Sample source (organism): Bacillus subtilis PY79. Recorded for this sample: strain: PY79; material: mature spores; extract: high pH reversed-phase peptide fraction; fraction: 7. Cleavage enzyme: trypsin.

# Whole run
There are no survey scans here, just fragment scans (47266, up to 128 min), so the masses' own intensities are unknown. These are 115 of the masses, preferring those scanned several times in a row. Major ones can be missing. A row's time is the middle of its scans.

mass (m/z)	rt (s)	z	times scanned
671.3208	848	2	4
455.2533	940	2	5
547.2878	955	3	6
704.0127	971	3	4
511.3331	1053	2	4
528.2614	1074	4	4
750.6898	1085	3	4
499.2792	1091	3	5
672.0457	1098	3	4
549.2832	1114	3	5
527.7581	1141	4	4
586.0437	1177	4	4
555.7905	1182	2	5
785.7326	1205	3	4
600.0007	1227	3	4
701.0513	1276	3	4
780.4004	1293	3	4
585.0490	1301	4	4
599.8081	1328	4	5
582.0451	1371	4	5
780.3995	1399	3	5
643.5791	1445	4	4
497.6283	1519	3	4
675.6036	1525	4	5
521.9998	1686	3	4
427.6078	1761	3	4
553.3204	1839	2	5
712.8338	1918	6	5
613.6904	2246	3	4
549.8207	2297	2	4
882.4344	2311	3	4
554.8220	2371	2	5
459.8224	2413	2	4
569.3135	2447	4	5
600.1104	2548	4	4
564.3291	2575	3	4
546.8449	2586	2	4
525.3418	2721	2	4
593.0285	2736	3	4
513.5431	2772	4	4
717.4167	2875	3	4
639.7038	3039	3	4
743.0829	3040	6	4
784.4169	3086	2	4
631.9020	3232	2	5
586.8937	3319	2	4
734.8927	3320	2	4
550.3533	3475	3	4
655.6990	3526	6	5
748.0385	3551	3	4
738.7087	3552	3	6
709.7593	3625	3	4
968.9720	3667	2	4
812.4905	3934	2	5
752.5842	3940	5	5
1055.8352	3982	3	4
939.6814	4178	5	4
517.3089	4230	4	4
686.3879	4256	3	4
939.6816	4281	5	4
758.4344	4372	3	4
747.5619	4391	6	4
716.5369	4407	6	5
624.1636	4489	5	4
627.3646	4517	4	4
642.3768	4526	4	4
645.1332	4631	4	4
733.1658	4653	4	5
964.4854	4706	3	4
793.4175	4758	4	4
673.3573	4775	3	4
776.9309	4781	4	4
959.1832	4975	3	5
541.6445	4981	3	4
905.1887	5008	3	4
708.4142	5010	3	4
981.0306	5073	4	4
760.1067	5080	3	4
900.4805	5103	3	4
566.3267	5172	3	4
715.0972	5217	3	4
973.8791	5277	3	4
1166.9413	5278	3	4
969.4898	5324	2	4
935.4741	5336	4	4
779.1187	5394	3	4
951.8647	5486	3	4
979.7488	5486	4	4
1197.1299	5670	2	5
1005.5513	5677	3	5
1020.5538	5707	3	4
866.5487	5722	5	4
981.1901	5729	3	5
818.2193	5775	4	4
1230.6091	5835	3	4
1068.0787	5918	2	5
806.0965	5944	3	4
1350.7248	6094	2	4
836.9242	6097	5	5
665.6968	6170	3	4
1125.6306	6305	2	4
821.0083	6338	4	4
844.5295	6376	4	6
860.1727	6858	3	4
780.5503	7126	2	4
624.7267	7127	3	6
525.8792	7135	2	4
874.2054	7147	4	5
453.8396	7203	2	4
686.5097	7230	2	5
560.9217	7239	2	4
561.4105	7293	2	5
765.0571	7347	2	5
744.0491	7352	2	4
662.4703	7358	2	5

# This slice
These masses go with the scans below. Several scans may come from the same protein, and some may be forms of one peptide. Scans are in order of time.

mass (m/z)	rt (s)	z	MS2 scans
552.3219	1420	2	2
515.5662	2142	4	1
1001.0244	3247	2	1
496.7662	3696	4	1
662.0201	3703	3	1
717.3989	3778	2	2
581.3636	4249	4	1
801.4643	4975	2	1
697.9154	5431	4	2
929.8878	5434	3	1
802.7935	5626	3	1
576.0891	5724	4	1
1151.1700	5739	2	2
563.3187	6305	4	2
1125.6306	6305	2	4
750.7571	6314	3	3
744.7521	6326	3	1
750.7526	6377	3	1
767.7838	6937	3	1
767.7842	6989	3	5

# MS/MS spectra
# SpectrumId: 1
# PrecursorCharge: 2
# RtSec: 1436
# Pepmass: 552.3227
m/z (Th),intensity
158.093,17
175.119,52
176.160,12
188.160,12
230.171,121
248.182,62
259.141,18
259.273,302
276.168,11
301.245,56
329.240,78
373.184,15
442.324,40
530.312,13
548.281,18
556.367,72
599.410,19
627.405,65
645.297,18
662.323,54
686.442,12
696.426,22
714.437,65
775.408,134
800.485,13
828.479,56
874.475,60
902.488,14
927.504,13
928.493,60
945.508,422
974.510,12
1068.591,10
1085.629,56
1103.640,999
Putative IDs:
#1 [TMT6plex]-VINASNTR, 99%
Peak assignments:
- 1103.640: precursor
- 775.408: y7
- 230.171: cleaved tag
- 329.240: b1
- 556.367: b3
- 627.405: b4
- 714.437: b5
- 301.245: a1
- 828.479: b6
- 662.323: y6
- 175.119: y1
- 442.324: b2
- 696.426: b5-H2O
- 599.410: a4
- 645.297: y6-NH3
- 259.141: y2-NH3
- 548.281: y5
- 158.093: y1-NH3
- 373.184: y3-NH3
- 800.485: a6
- 686.442: a5
- 276.168: y2

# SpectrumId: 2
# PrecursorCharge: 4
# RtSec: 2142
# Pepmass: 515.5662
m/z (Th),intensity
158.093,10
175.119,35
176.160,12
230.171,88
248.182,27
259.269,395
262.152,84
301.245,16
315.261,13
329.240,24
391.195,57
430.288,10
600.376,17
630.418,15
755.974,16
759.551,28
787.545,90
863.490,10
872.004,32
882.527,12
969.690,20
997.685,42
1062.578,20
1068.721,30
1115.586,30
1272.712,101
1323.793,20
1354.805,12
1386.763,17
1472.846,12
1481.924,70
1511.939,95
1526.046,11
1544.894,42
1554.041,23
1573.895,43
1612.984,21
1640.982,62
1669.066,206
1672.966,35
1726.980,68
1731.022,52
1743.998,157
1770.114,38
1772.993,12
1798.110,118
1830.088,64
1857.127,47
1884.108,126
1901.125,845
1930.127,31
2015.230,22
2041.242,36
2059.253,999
Putative IDs:
#1 [TMT6plex]-VTK[TMT6plex]PLAQK[TMT6plex]DESR, 99%
Peak assignments:
- 2059.253: precursor
- 1669.066: b9
- 1798.110: b10
- 1272.712: y9
- 787.545: b3
- 230.171: cleaved tag
- 262.152: y2
- 391.195: y3
- 1731.022: y11
- 997.685: b5
- 1770.114: a10
- 175.119: y1
- 1068.721: b6
- 759.551: a3
- 329.240: b1
- 1554.041: b8
- 1062.578: y7
- 969.690: a5
- 301.245: a1
- 882.527: internal-PLAQK[TMT6plex]D
- 1526.046: a8
- 430.288: b2
- 158.093: y1-NH3

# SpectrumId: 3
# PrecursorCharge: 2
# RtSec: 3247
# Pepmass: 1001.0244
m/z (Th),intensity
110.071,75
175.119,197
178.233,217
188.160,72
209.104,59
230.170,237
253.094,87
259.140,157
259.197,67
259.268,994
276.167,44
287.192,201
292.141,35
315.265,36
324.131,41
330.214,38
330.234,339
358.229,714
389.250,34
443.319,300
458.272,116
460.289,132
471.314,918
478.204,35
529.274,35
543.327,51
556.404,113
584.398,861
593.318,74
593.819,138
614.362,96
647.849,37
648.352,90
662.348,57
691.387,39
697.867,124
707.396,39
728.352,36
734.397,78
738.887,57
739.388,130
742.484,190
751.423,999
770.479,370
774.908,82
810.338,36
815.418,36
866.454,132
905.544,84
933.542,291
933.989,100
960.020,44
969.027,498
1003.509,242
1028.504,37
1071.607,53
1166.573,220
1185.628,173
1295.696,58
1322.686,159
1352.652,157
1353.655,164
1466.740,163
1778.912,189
Putative IDs:
#1 [TMT6plex]-GAILWYHDHAM[Oxidation]ALTR with an M+1 precursor, 99%
Peak assignments:
- 751.423: y7-CH4SO
- 471.314: b3
- 584.398: b4
- 358.229: b2
- 770.479: b5
- 330.234: a2
- 443.319: a3
- 933.542: b6
- 1003.509: y9-CH4SO
- 230.170: cleaved tag
- 1166.573: y10-CH4SO
- 287.192: b1
- 175.119: y1
- 742.484: a5
- 1185.628: b8
- 1353.655: y11-CH4SO 13C
- 1322.686: b9
- 259.140: y2-NH3
- 1352.652: y11-CH4SO
- 593.819: b8++ 13C
- 866.454: y8-CH4SO
- 460.289: y4
- 556.404: a4
- 614.362: y6-CH4SO
- 253.094: internal-HD
- 905.544: a6
- 110.071: immonium H
- 593.318: b8++
- 259.197: a1
- 209.104: internal-HA
- 543.327: y5-CH4SO
- 276.167: y2
- 324.131: internal-DHA
- 815.418: y7
- 389.250: y3

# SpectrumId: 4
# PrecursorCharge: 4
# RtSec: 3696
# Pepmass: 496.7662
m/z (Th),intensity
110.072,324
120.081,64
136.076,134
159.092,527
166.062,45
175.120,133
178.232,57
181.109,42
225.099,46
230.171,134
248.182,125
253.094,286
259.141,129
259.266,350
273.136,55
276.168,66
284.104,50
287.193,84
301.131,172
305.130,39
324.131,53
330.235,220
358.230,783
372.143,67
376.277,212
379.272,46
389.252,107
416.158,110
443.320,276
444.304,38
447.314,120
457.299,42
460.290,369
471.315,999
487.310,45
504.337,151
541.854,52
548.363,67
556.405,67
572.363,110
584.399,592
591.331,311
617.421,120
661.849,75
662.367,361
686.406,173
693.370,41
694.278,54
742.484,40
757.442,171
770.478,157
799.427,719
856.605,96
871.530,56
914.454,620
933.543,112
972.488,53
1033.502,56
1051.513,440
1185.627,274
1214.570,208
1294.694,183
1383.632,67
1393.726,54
Putative IDs:
#1 [TMT6plex]-GAILWYHDHAMALTR, 99%
Peak assignments:
- 471.315: b3
- 358.230: b2
- 799.427: y7
- 914.454: y8
- 584.399: b4
- 159.092: immonium W
- 1051.513: y9
- 460.290: y4
- 662.367: y6
- 110.072: immonium H
- 591.331: y5
- 253.094: internal-HD
- 443.320: a3
- 1185.627: b8
- 330.235: a2
- 1214.570: y10
- 301.131: internal-YH
- 770.478: b5
- 136.076: immonium Y
- 230.171: cleaved tag
- 175.120: y1
- 259.141: y2-NH3
- 933.543: b6
- 416.158: internal-YHD
- 389.252: y3
- 287.193: b1
- 661.849: b9++
- 556.405: a4
- 1383.632: y11-NH3
- 276.168: y2
- 1033.502: y9-H2O
- 273.136: internal-YH-CO
- 1393.726: b10
- 324.131: internal-DHA
- 225.099: internal-HD-CO
- 742.484: a5

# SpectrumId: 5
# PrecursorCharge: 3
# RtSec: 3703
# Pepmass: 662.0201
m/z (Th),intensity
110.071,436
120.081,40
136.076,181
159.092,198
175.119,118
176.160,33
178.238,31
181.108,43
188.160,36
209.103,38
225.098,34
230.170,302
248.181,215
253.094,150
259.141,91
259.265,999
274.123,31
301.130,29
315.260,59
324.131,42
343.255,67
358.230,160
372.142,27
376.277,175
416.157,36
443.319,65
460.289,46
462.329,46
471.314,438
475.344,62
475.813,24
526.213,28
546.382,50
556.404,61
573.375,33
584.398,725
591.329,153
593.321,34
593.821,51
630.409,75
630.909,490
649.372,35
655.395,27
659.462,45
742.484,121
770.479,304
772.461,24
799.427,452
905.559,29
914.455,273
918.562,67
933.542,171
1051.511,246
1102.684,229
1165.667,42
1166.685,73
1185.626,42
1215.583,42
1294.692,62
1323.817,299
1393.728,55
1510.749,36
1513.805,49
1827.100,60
Same neutral mass as scan 4, in a different charge state and at about the same time. Shared peaks include scan 4's b8, b10, y1, y4, y5, y7, y8 and y9.
Putative IDs:
#1 [TMT6plex]-GAILWYHDHAMALTR, 99%
Peak assignments:
- 584.398: b4
- 799.427: y7
- 471.314: b3
- 110.071: immonium H
- 770.479: b5
- 230.170: cleaved tag
- 914.455: y8
- 1051.511: y9
- 159.092: immonium W
- 136.076: immonium Y
- 933.542: b6
- 358.230: b2
- 591.329: y5
- 253.094: internal-HD
- 742.484: a5
- 175.119: y1
- 259.141: y2-NH3
- 443.319: a3
- 556.404: a4
- 1393.728: b10
- 460.289: y4
- 181.108: internal-HA-CO
- 1185.626: b8
- 324.131: internal-DHA
- 209.103: internal-HA
- 416.157: internal-YHD
- 225.098: internal-HD-CO
- 593.321: b8++
- 274.123: internal-AMA
- 301.130: internal-YH

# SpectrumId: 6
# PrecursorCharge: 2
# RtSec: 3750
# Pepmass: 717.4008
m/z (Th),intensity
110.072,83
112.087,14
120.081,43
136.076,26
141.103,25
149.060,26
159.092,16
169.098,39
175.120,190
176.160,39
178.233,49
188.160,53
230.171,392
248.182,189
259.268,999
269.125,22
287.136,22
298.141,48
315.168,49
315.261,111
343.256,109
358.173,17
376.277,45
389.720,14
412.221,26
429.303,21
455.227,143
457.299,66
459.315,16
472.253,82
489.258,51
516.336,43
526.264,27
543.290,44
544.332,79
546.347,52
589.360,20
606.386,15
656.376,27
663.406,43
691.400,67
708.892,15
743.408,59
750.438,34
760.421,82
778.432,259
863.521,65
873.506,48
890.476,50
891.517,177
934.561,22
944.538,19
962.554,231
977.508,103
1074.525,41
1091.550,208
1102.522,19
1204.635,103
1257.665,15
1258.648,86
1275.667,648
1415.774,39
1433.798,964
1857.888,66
Putative IDs:
#1 [TMT6plex]-LNSFSLAPAER, 50%
#2 [TMT6plex]-LNSFSIAPAER, 50%
These differ only by I and L, which have the same mass.
Peak assignments (best match):
- 1433.798: precursor
- 230.171: cleaved tag
- 778.432: b5
- 962.554: b7
- 1091.550: y10
- 175.120: y1
- 891.517: b6
- 455.227: y4-NH3
- 315.261: a1
- 343.256: b1
- 977.508: y9
- 760.421: b5-H2O
- 472.253: y4
- 544.332: b3
- 691.400: b4
- 457.299: b2
- 863.521: a6
- 743.408: y7
- 489.258: y9++
- 890.476: y8
- 873.506: b6-H2O
- 298.141: internal-PAE
- 543.290: y5
- 663.406: a4
- 120.081: immonium F
- 516.336: a3
- 1074.525: y10-NH3
- 750.438: a5
- 526.264: y5-NH3
- 656.376: y6
- 934.561: a7
- 287.136: y2-NH3
- 429.303: a2
- 944.538: b7-H2O
- 358.173: y3-NH3
- 708.892: precursor-NH3++
- 112.087: immonium R-NH3

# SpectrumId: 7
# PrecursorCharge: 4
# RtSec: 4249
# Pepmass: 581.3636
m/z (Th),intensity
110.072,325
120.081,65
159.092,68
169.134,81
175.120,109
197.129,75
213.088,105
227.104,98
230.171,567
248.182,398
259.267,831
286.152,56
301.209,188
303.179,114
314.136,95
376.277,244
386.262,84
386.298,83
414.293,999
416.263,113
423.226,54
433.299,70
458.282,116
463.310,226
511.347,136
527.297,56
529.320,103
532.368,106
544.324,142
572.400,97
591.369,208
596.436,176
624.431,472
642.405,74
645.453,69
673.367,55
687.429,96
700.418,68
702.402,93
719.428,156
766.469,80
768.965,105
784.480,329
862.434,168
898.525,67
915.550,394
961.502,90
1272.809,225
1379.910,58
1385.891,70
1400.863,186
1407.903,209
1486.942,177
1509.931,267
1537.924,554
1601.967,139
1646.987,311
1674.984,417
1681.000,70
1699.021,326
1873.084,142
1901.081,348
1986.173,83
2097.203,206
Putative IDs:
#1 [TMT6plex]-ALPIPDTLK[TMT6plex]PVQQSK[TMT6plex], 99%
Peak assignments:
- 414.293: b2
- 230.171: cleaved tag
- 624.431: b4
- 915.550: y6
- 784.480: internal-PDTLK[TMT6plex]
- 1699.021: y11
- 376.277: y1
- 463.310: y2
- 1272.809: y7
- 1407.903: b9
- 591.369: y3
- 301.209: b1
- 1486.942: y9
- 596.436: a4
- 719.428: y4
- 1601.967: y10
- 511.347: b3
- 458.282: y6++
- 572.400: internal-TLK[TMT6plex]
- 687.429: internal-DTLK[TMT6plex]
- 314.136: internal-PDT
- 702.402: y4-NH3
- 386.298: a2
- 1385.891: y8
- 1681.000: y11-H2O
- 898.525: y6-NH3
- 1379.910: a9
- 423.226: internal-PIPD

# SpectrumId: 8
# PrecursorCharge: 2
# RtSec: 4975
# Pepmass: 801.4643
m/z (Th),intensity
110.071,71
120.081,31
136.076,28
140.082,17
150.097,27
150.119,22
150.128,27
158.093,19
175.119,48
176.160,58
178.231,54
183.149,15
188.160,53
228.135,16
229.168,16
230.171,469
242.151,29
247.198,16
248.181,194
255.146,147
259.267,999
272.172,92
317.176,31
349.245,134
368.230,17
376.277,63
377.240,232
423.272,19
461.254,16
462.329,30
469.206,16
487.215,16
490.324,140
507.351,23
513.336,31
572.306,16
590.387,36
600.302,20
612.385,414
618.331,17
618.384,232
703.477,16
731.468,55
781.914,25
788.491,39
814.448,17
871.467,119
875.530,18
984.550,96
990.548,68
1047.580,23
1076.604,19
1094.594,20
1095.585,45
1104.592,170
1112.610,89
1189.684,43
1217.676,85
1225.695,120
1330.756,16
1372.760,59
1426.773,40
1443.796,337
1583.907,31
Putative IDs:
#1 [TMT6plex]-FIQIGSDGGLLPR, 99%
Peak assignments:
- 230.171: cleaved tag
- 612.385: y6
- 377.240: b1
- 618.384: b3
- 1104.592: b9
- 255.146: y2-NH3
- 490.324: b2
- 349.245: a1
- 1225.695: y12
- 871.467: y9
- 984.550: y10
- 272.172: y2
- 1112.610: y11
- 1217.676: b10
- 990.548: b7
- 731.468: b4
- 175.119: y1
- 1095.585: y11-NH3
- 1189.684: a10
- 788.491: b5
- 590.387: a3
- 120.081: immonium F
- 462.329: a2
- 242.151: internal-IQ
- 1047.580: b8
- 1094.594: y11-H2O
- 1076.604: a9
- 158.093: y1-NH3
- 875.530: b6
- 814.448: y8
- 368.230: y3-NH3
- 1330.756: b11
- 703.477: a4
- 228.135: internal-GGL

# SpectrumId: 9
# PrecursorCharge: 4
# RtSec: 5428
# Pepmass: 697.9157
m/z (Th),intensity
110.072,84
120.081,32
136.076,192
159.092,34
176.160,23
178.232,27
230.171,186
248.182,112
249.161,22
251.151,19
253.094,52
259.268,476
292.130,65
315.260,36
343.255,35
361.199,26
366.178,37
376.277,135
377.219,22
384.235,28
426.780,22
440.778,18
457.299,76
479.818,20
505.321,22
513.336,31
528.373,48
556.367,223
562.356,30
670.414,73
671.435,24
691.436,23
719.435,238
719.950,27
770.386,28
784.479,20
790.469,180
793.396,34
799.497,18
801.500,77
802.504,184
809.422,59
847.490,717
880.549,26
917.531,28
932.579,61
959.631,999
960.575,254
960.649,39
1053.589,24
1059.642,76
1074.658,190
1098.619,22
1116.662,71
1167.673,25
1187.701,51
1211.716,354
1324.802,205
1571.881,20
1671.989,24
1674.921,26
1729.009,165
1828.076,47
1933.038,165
Putative IDs:
#1 [TMT6plex]-LNVYAGLVGAYIIHDPK[TMT6plex]EK[TMT6plex] with an M+1 precursor, 99%
Peak assignments:
- 959.631: y4
- 847.490: b6
- 1211.716: y6
- 960.575: b7
- 719.435: b4
- 556.367: b3
- 1324.802: y7
- 136.076: immonium Y
- 1074.658: y5
- 230.171: cleaved tag
- 790.469: b5
- 1729.009: y11
- 376.277: y1
- 110.072: immonium H
- 1059.642: b8
- 457.299: b2
- 1116.662: b9
- 292.130: internal-YAG
- 932.579: a7
- 253.094: internal-HD
- 1187.701: b10
- 528.373: a3
- 1828.076: y12
- 366.178: internal-IHD
- 315.260: a1
- 343.255: b1
- 1671.989: y10
- 691.436: a4
- 505.321: y2
- 251.151: internal-IH

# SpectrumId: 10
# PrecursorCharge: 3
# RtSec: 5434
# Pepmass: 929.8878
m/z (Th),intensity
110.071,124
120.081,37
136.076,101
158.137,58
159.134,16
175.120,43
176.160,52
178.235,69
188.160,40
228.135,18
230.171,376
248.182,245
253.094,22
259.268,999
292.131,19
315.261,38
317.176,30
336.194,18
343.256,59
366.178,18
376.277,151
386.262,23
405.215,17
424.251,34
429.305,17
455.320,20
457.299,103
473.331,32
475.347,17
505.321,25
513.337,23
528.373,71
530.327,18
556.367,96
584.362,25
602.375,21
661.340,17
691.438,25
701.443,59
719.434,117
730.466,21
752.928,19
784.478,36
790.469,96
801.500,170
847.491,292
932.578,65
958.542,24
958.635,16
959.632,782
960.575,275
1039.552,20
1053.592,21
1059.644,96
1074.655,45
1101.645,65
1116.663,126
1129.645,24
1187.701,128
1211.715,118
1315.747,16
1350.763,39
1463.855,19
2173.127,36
Putative IDs:
#1 [TMT6plex]-LNVYAGLVGAYIIHDPK[TMT6plex]EK[TMT6plex], 99%
Peak assignments:
- 959.632: y4
- 230.171: cleaved tag
- 847.491: b6
- 960.575: b7
- 376.277: y1
- 1187.701: b10
- 1116.663: b9
- 110.071: immonium H
- 1211.715: y6
- 719.434: b4
- 457.299: b2
- 136.076: immonium Y
- 1059.644: b8
- 556.367: b3
- 790.469: b5
- 528.373: a3
- 932.578: a7
- 343.256: b1
- 1074.655: y5
- 1350.763: b11
- 315.261: a1
- 505.321: y2
- 584.362: internal-PK[TMT6plex]E
- 691.438: a4
- 253.094: internal-HD
- 455.320: internal-PK[TMT6plex]
- 1463.855: b12
- 292.131: internal-YAG
- 366.178: internal-IHD
- 228.135: internal-VGA
- 429.305: a2
- 405.215: internal-YAGL

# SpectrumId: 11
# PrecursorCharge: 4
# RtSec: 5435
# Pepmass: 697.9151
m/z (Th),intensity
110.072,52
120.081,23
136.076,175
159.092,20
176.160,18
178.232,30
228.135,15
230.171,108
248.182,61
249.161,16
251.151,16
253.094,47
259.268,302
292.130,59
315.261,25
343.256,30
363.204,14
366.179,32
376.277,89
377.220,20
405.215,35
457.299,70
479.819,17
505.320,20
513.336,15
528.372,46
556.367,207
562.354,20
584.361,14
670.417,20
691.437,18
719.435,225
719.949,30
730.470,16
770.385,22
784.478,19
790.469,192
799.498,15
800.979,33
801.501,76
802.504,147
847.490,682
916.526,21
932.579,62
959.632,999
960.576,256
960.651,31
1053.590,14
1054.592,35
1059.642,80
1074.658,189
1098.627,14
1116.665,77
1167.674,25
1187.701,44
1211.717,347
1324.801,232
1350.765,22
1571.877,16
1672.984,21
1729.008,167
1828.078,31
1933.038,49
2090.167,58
Putative IDs:
#1 [TMT6plex]-LNVYAGLVGAYIIHDPK[TMT6plex]EK[TMT6plex] with an M+1 precursor, 99%
Peak assignments:
- 959.632: y4
- 847.490: b6
- 1211.717: y6
- 960.576: b7
- 1324.801: y7
- 719.435: b4
- 556.367: b3
- 790.469: b5
- 1074.658: y5
- 136.076: immonium Y
- 1729.008: y11
- 230.171: cleaved tag
- 376.277: y1
- 1059.642: b8
- 1116.665: b9
- 457.299: b2
- 932.579: a7
- 292.130: internal-YAG
- 110.072: immonium H
- 253.094: internal-HD
- 528.372: a3
- 1187.701: b10
- 405.215: internal-YAGL
- 800.979: y9++
- 366.179: internal-IHD
- 1828.078: y12
- 343.256: b1
- 315.261: a1
- 1350.765: b11
- 505.320: y2
- 691.437: a4
- 251.151: internal-IH
- 228.135: internal-VGA
- 584.361: internal-PK[TMT6plex]E

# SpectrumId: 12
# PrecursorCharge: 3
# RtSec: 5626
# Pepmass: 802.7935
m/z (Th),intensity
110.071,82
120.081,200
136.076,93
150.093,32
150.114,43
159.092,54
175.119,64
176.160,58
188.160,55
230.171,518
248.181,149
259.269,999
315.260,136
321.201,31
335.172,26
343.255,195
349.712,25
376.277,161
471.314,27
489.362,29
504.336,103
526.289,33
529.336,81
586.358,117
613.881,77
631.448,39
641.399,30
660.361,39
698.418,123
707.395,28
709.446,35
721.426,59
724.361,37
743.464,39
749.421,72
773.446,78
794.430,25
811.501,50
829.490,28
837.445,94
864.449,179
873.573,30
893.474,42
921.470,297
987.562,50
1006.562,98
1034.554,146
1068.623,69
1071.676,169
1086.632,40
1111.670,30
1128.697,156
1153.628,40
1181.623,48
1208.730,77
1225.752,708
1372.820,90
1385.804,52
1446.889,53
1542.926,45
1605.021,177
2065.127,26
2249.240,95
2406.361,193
Putative IDs:
#1 [TMT6plex]-LWGYN[Deamidated]GLFPGPTIEVK[TMT6plex]R, 99%
Peak assignments:
- 1225.752: y9
- 230.171: cleaved tag
- 921.470: b6
- 120.081: immonium F
- 343.255: b1
- 2406.361: precursor
- 864.449: b5
- 1071.676: y7
- 1128.697: y8
- 1034.554: b7
- 315.260: a1
- 586.358: b3
- 1006.562: a7
- 136.076: immonium Y
- 1372.820: y10
- 529.336: b2
- 1208.730: y9-NH3
- 749.421: b4
- 175.119: y1
- 721.426: a4
- 159.092: immonium W
- 1181.623: b8
- 1542.926: y12
- 893.474: a6
- 1153.628: a8
- 631.448: y3
- 1111.670: y8-NH3
- 873.573: y5

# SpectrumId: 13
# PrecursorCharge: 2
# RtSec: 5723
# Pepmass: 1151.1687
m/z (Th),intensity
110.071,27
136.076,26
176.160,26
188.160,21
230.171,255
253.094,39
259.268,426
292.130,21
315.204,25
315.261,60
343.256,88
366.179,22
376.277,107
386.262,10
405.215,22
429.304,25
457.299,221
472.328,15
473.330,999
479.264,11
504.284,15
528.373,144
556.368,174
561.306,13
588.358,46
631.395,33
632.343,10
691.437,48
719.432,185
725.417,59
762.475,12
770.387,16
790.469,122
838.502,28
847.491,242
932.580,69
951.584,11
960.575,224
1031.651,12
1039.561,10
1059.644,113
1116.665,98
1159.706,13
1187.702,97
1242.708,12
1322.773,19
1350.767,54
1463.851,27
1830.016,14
Compared with scan 10, the neutral mass is about 486.32 Da lighter. Recurring here: scan 10's b6, b7, b8, b9, b10, b11, b12 and y1.
Putative IDs:
#1 [TMT6plex]-LNVYAGLVGAYIIHDPK[TMT6plex], 99%
Peak assignments:
- 473.330: y2
- 230.171: cleaved tag
- 847.491: b6
- 960.575: b7
- 457.299: b2
- 719.432: b4
- 556.368: b3
- 528.373: a3
- 790.469: b5
- 1059.644: b8
- 376.277: y1
- 1116.665: b9
- 1187.702: b10
- 343.256: b1
- 932.580: a7
- 315.261: a1
- 725.417: y4
- 1350.767: b11
- 691.437: a4
- 588.358: y3
- 253.094: internal-HD
- 838.502: y5
- 110.071: immonium H
- 1463.851: b12
- 136.076: immonium Y
- 429.304: a2
- 405.215: internal-YAGL
- 366.179: internal-IHD
- 292.130: internal-YAG
- 1322.773: a11
- 1159.706: a10
- 762.475: a5
- 1031.651: a8
- 1242.708: y9
- 951.584: y6
- 479.264: internal-IIHD

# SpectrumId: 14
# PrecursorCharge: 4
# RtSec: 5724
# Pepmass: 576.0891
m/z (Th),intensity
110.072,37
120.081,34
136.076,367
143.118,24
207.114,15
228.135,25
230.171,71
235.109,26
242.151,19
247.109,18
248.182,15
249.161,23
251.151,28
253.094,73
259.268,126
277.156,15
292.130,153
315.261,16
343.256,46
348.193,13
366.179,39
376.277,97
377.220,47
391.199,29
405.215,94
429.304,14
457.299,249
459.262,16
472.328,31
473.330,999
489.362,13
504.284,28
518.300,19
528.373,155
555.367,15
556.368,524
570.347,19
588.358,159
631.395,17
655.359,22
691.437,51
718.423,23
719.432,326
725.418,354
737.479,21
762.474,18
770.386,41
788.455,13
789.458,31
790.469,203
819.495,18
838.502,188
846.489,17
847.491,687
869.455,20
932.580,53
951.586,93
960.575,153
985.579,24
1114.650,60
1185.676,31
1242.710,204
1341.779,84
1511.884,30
Same neutral mass as scan 13, in a different charge state and at about the same time. The peaks in common include scan 13's b7, y1, y2, y3, y4, y5, y6 and y9.
Putative IDs:
#1 [TMT6plex]-LNVYAGLVGAYIIHDPK[TMT6plex], 99%
Peak assignments:
- 473.330: y2
- 847.491: b6
- 556.368: b3
- 136.076: immonium Y
- 725.418: y4
- 719.432: b4
- 457.299: b2
- 1242.710: y9
- 790.469: b5
- 838.502: y5
- 588.358: y3
- 528.373: a3
- 960.575: b7
- 292.130: internal-YAG
- 376.277: y1
- 405.215: internal-YAGL
- 951.586: y6
- 1341.779: y10
- 253.094: internal-HD
- 230.171: cleaved tag
- 1114.650: y7
- 932.580: a7
- 691.437: a4
- 343.256: b1
- 366.179: internal-IHD
- 110.072: immonium H
- 1511.884: y12
- 391.199: internal-VYAG
- 251.151: internal-IH
- 235.109: internal-YA
- 228.135: internal-VGA
- 249.161: internal-YI-CO
- 242.151: internal-AGL
- 570.347: y3-H2O
- 819.495: a6
- 762.474: a5
- 315.261: a1
- 277.156: internal-YI
- 207.114: internal-YA-CO
- 429.304: a2
- 348.193: internal-AYI

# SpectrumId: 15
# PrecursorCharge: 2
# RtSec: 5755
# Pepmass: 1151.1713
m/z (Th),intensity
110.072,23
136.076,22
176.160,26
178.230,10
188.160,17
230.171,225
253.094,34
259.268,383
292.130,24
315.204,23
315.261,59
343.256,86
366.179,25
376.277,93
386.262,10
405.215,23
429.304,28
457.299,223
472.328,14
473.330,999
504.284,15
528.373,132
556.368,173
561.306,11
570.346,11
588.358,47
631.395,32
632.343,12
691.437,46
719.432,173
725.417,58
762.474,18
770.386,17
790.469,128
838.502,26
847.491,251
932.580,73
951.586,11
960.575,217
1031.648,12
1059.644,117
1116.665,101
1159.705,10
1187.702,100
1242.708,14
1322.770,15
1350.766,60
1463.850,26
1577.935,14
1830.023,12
Same neutral mass as scan 14, at another charge. Shared peaks include scan 14's b7, y1, y2, y3, y4, y5, y6 and y9.
Putative IDs:
#1 [TMT6plex]-LNVYAGLVGAYIIHDPK[TMT6plex], 99%
Peak assignments:
- 473.330: y2
- 847.491: b6
- 230.171: cleaved tag
- 457.299: b2
- 960.575: b7
- 556.368: b3
- 719.432: b4
- 528.373: a3
- 790.469: b5
- 1059.644: b8
- 1116.665: b9
- 1187.702: b10
- 376.277: y1
- 343.256: b1
- 932.580: a7
- 1350.766: b11
- 315.261: a1
- 725.417: y4
- 588.358: y3
- 691.437: a4
- 253.094: internal-HD
- 429.304: a2
- 1463.850: b12
- 838.502: y5
- 366.179: internal-IHD
- 292.130: internal-YAG
- 405.215: internal-YAGL
- 110.072: immonium H
- 136.076: immonium Y
- 762.474: a5
- 1322.770: a11
- 1242.708: y9
- 1031.648: a8
- 570.346: y3-H2O
- 951.586: y6
- 1159.705: a10

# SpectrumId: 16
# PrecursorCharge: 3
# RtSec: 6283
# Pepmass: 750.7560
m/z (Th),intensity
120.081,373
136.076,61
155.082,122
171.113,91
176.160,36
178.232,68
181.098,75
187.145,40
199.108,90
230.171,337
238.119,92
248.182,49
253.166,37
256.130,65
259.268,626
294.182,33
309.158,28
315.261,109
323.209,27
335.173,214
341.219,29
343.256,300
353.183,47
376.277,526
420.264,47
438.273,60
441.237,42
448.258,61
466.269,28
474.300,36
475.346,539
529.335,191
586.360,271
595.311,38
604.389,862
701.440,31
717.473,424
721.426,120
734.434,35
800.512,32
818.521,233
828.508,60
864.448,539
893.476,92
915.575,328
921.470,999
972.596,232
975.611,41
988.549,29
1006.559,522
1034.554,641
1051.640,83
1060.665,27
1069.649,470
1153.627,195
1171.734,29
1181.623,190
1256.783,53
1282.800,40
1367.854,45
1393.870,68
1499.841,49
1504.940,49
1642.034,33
Against scan 12, this peptide measures about 156.11 Da lighter. The peaks in common include that scan's b1, b2, b3, b5, b6, b7 and b8. Moved by the same mass: that scan's y3 to 475.346 (y2 here), y5 to 717.473 (y4 here), y7 to 915.575 (y6 here), y8 to 972.596 (y7 here), y9 to 1069.649 (y8 here).
Putative IDs:
#1 [TMT6plex]-LWGYN[Deamidated]GLFPGPTIEVK[TMT6plex], 98%
Peak assignments:
- 921.470: b6
- 604.389: y3
- 1034.554: b7
- 475.346: y2
- 864.448: b5
- 376.277: y1
- 1006.559: a7
- 1069.649: y8
- 717.473: y4
- 120.081: immonium F
- 230.171: cleaved tag
- 915.575: y6
- 343.256: b1
- 586.360: b3
- 818.521: y5
- 972.596: y7
- 1153.627: a8
- 529.335: b2
- 1181.623: b8
- 155.082: internal-PG
- 315.261: a1
- 238.119: internal-GPT-H2O
- 893.476: a6
- 171.113: internal-GL
- 199.108: internal-PT
- 1051.640: y8-H2O
- 181.098: internal-PT-H2O
- 256.130: internal-GPT
- 136.076: immonium Y
- 353.183: internal-PGPT
- 441.237: internal-PTIE
- 595.311: internal-PGPTIE
- 294.182: y3-NH3++
- 800.512: y5-H2O
- 466.269: internal-PGPTI

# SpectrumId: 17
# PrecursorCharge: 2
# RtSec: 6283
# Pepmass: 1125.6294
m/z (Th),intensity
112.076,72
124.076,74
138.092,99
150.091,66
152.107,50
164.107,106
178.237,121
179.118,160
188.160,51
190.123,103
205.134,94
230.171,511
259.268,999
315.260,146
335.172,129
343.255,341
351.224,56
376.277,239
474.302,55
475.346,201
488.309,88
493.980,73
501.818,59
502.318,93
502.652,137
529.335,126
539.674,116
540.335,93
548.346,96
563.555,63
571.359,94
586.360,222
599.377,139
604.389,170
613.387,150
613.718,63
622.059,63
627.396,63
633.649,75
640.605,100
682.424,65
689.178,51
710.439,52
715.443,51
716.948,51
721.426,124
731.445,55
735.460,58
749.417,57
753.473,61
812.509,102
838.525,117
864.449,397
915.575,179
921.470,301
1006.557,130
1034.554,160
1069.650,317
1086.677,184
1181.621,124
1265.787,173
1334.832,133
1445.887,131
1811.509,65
Same neutral mass as scan 16, at another charge and at about the same time. Recurring here: scan 16's b6, b7, b8, y1, y2, y3, y6 and y8.
Putative IDs:
#1 [TMT6plex]-LWGYN[Deamidated]GLFPGPTIEVK[TMT6plex], 99%
Peak assignments:
- 230.171: cleaved tag
- 864.449: b5
- 343.255: b1
- 1069.650: y8
- 921.470: b6
- 376.277: y1
- 586.360: b3
- 475.346: y2
- 915.575: y6
- 604.389: y3
- 1034.554: b7
- 315.260: a1
- 1006.557: a7
- 529.335: b2
- 1181.621: b8
- 721.426: a4
- 749.417: b4

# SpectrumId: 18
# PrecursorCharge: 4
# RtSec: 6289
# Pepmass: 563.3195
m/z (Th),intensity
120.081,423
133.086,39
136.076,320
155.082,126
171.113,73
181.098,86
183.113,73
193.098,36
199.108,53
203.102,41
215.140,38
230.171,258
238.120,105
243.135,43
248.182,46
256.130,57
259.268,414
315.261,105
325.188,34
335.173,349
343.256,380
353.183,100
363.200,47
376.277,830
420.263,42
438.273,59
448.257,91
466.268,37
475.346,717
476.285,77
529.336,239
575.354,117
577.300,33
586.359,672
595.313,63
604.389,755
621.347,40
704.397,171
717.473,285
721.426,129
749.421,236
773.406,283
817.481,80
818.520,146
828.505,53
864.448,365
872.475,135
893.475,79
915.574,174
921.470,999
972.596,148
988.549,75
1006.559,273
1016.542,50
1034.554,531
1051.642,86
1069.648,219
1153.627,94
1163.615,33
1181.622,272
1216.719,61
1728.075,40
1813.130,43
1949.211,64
The same neutral mass as scan 16, in a different charge state and at about the same time. Shared peaks include that scan's y1, y2, y3, y4, y5, y6, y7 and y8.
Putative IDs:
#1 [TMT6plex]-LWGYN[Deamidated]GLFPGPTIEVK[TMT6plex], 99%
Peak assignments:
- 921.470: b6
- 376.277: y1
- 604.389: y3
- 475.346: y2
- 586.359: b3
- 1034.554: b7
- 120.081: immonium F
- 343.256: b1
- 864.448: b5
- 136.076: immonium Y
- 717.473: y4
- 1006.559: a7
- 1181.622: b8
- 230.171: cleaved tag
- 529.336: b2
- 749.421: b4
- 1069.648: y8
- 915.574: y6
- 972.596: y7
- 818.520: y5
- 721.426: a4
- 155.082: internal-PG
- 238.120: internal-GPT-H2O
- 315.261: a1
- 353.183: internal-PGPT
- 1153.627: a8
- 181.098: internal-PT-H2O
- 1051.642: y8-H2O
- 893.475: a6
- 171.113: internal-GL
- 595.313: internal-PGPTIE
- 1216.719: y9
- 256.130: internal-GPT
- 199.108: internal-PT
- 1016.542: b7-H2O
- 243.135: internal-IE
- 215.140: internal-TI
- 466.268: internal-PGPTI
- 1163.615: b8-H2O

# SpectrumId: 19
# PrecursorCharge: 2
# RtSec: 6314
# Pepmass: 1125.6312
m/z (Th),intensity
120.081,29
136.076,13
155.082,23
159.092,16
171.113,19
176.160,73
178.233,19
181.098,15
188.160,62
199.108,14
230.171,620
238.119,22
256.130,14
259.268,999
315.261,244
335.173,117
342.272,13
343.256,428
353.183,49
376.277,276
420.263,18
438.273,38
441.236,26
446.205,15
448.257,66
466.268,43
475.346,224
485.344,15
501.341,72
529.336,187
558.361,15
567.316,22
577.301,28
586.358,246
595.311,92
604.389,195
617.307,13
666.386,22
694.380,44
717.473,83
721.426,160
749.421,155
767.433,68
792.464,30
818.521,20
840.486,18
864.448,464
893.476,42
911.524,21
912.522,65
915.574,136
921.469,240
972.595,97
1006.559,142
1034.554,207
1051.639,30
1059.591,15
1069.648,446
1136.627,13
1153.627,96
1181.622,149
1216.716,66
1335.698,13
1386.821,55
The same neutral mass as scan 18, in a different charge state and at about the same time. Recurring here: that scan's y2, y3, y4, y5, y6, y7, y8 and y9.
Putative IDs:
#1 [TMT6plex]-LWGYN[Deamidated]GLFPGPTIEVK[TMT6plex], 99%
Peak assignments:
- 230.171: cleaved tag
- 864.448: b5
- 1069.648: y8
- 343.256: b1
- 376.277: y1
- 586.358: b3
- 315.261: a1
- 921.469: b6
- 475.346: y2
- 1034.554: b7
- 604.389: y3
- 529.336: b2
- 721.426: a4
- 749.421: b4
- 1181.622: b8
- 1006.559: a7
- 915.574: y6
- 972.595: y7
- 1153.627: a8
- 595.311: internal-PGPTIE
- 717.473: y4
- 501.341: a2
- 1216.716: y9
- 1386.821: y11
- 353.183: internal-PGPT
- 466.268: internal-PGPTI
- 893.476: a6
- 1051.639: y8-H2O
- 120.081: immonium F
- 441.236: internal-PTIE
- 155.082: internal-PG
- 238.119: internal-GPT-H2O
- 818.521: y5
- 171.113: internal-GL
- 159.092: immonium W
- 181.098: internal-PT-H2O
- 558.361: a3
- 199.108: internal-PT
- 256.130: internal-GPT
- 136.076: immonium Y
- 1335.698: b10

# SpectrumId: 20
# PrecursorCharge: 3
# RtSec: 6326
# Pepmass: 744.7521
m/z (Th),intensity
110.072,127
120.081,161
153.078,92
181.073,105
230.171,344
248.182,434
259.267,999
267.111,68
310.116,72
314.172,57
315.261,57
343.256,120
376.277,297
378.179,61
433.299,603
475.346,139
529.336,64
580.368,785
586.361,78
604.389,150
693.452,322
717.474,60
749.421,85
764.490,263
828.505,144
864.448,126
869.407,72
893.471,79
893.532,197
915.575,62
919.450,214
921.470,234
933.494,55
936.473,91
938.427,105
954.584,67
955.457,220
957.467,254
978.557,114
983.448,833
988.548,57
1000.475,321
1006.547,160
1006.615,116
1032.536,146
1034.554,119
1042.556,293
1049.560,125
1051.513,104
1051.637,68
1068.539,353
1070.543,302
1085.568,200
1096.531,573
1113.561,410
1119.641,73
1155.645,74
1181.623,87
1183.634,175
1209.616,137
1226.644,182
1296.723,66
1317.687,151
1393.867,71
Putative IDs:
#1 [TMT6plex]-LWGYN[Ammonia-loss]GLFPGPTIEVK[TMT6plex], 35%
Peak assignments:
- 230.171: cleaved tag
- 376.277: y1
- 120.081: immonium F
- 1317.687: b10
- 604.389: y3
- 475.346: y2
- 343.256: b1
- 749.421: b4
- 586.361: b3
- 1051.637: y8-H2O
- 954.584: y7-H2O
- 529.336: b2
- 915.575: y6
- 717.474: y4
- 315.261: a1

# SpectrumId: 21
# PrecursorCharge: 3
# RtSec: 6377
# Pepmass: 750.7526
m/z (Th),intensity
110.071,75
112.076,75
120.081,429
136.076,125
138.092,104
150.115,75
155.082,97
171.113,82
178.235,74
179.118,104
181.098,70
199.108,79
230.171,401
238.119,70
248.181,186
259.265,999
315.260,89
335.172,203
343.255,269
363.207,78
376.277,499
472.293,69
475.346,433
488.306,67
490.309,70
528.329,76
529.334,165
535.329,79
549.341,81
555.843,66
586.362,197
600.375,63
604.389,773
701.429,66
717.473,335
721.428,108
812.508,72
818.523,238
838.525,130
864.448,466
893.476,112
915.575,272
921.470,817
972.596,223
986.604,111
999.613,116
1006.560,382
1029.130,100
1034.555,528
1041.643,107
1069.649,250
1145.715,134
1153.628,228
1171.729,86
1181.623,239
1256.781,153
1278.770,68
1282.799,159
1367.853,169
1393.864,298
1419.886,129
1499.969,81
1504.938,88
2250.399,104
The same neutral mass as scan 17, in a different charge state, but 2 min later. Recurring here: scan 17's b6, b7, b8, y1, y2, y3, y6 and y8.
Putative IDs:
#1 [TMT6plex]-LWGYN[Deamidated]GLFPGPTIEVK[TMT6plex], 98%
Peak assignments:
- 921.470: b6
- 604.389: y3
- 1034.555: b7
- 376.277: y1
- 864.448: b5
- 475.346: y2
- 120.081: immonium F
- 230.171: cleaved tag
- 1006.560: a7
- 717.473: y4
- 915.575: y6
- 343.255: b1
- 1069.649: y8
- 1181.623: b8
- 818.523: y5
- 1153.628: a8
- 972.596: y7
- 586.362: b3
- 529.334: b2
- 136.076: immonium Y
- 893.476: a6
- 155.082: internal-PG
- 315.260: a1
- 171.113: internal-GL
- 199.108: internal-PT
- 535.329: y8++
- 181.098: internal-PT-H2O

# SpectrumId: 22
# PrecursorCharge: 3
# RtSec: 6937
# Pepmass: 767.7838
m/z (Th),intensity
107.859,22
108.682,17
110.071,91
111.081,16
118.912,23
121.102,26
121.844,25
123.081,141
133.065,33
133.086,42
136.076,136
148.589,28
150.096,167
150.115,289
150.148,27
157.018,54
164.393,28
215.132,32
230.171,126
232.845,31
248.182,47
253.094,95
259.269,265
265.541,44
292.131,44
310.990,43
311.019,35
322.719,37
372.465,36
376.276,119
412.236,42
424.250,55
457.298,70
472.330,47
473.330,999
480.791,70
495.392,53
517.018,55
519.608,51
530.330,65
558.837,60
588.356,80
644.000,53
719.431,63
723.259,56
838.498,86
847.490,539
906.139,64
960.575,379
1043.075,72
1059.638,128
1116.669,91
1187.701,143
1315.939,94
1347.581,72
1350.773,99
The same neutral mass as scan 15, at another charge, but 20 min later. Shared peaks include that scan's b8, b9, b10, b11, y1, y2, y3 and y5.
Putative IDs:
#1 [TMT6plex]-LNVYAGLVGAYIIHDPK[TMT6plex], 99%
Peak assignments:
- 473.330: y2
- 847.490: b6
- 960.575: b7
- 1187.701: b10
- 136.076: immonium Y
- 1059.638: b8
- 230.171: cleaved tag
- 376.276: y1
- 1350.773: b11
- 253.094: internal-HD
- 1116.669: b9
- 110.071: immonium H
- 838.498: y5
- 588.356: y3
- 457.298: b2
- 719.431: b4
- 292.131: internal-YAG

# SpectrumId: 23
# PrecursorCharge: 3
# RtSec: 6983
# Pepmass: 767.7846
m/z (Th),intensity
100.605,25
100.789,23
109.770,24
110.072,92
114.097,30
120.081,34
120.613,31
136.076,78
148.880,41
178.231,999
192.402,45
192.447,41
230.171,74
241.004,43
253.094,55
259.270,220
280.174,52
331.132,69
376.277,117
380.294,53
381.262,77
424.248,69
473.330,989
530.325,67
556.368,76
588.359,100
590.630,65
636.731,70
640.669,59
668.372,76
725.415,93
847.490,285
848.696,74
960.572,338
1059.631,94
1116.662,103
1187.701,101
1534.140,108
Same precursor as scan 22. Shared peaks include that scan's b6, b7, b8, b9, b10, y1, y2 and y3.
Putative IDs:
#1 [TMT6plex]-LNVYAGLVGAYIIHDPK[TMT6plex], 99%
Peak assignments:
- 473.330: y2
- 960.572: b7
- 847.490: b6
- 376.277: y1
- 1116.662: b9
- 1187.701: b10
- 588.359: y3
- 1059.631: b8
- 725.415: y4
- 110.072: immonium H
- 136.076: immonium Y
- 556.368: b3
- 230.171: cleaved tag
- 253.094: internal-HD

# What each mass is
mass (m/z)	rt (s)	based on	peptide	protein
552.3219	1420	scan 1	[TMT6plex]-VINASNTR	cotA
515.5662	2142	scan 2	[TMT6plex]-VTK[TMT6plex]PLAQK[TMT6plex]DESR	cotA
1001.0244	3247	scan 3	[TMT6plex]-GAILWYHDHAM[Oxidation]ALTR with an M+1 precursor	cotA
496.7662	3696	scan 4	[TMT6plex]-GAILWYHDHAMALTR	cotA
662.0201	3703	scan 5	[TMT6plex]-GAILWYHDHAMALTR	cotA
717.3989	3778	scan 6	[TMT6plex]-LNSFSLAPAER (I or L uncertain)	cotA
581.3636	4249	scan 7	[TMT6plex]-ALPIPDTLK[TMT6plex]PVQQSK[TMT6plex]	cotA
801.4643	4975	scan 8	[TMT6plex]-FIQIGSDGGLLPR	cotA
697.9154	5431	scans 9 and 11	[TMT6plex]-LNVYAGLVGAYIIHDPK[TMT6plex]EK[TMT6plex] with an M+1 precursor	cotA
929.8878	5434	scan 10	[TMT6plex]-LNVYAGLVGAYIIHDPK[TMT6plex]EK[TMT6plex]	cotA
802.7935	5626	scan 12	[TMT6plex]-LWGYN[Deamidated]GLFPGPTIEVK[TMT6plex]R	cotA
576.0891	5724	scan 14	[TMT6plex]-LNVYAGLVGAYIIHDPK[TMT6plex]	cotA
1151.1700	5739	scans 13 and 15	[TMT6plex]-LNVYAGLVGAYIIHDPK[TMT6plex]	cotA
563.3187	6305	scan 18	[TMT6plex]-LWGYN[Deamidated]GLFPGPTIEVK[TMT6plex]	cotA
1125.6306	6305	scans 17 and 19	[TMT6plex]-LWGYN[Deamidated]GLFPGPTIEVK[TMT6plex]	cotA
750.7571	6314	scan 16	[TMT6plex]-LWGYN[Deamidated]GLFPGPTIEVK[TMT6plex]	cotA
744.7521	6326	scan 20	[TMT6plex]-LWGYN[Ammonia-loss]GLFPGPTIEVK[TMT6plex] (only a guess)	cotA, if the peptide is right
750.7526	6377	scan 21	[TMT6plex]-LWGYN[Deamidated]GLFPGPTIEVK[TMT6plex]	cotA
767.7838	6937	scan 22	[TMT6plex]-LNVYAGLVGAYIIHDPK[TMT6plex]	cotA
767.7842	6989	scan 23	[TMT6plex]-LNVYAGLVGAYIIHDPK[TMT6plex]	cotA

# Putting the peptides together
- Scans 1, 2, 3, 4, 5, 6, 7, 8, 9, 10, 11, 12, 13, 14, 15, 16, 17, 18, 19, 21, 22 and 23: 10 peptides of Laccase (cotA, P07788). These scans cover residues 9-23, 48-64, 147-180, 254-261, 273-285, 289-299 and 339-350 of its 513 residues. Scan 20 may belong here too.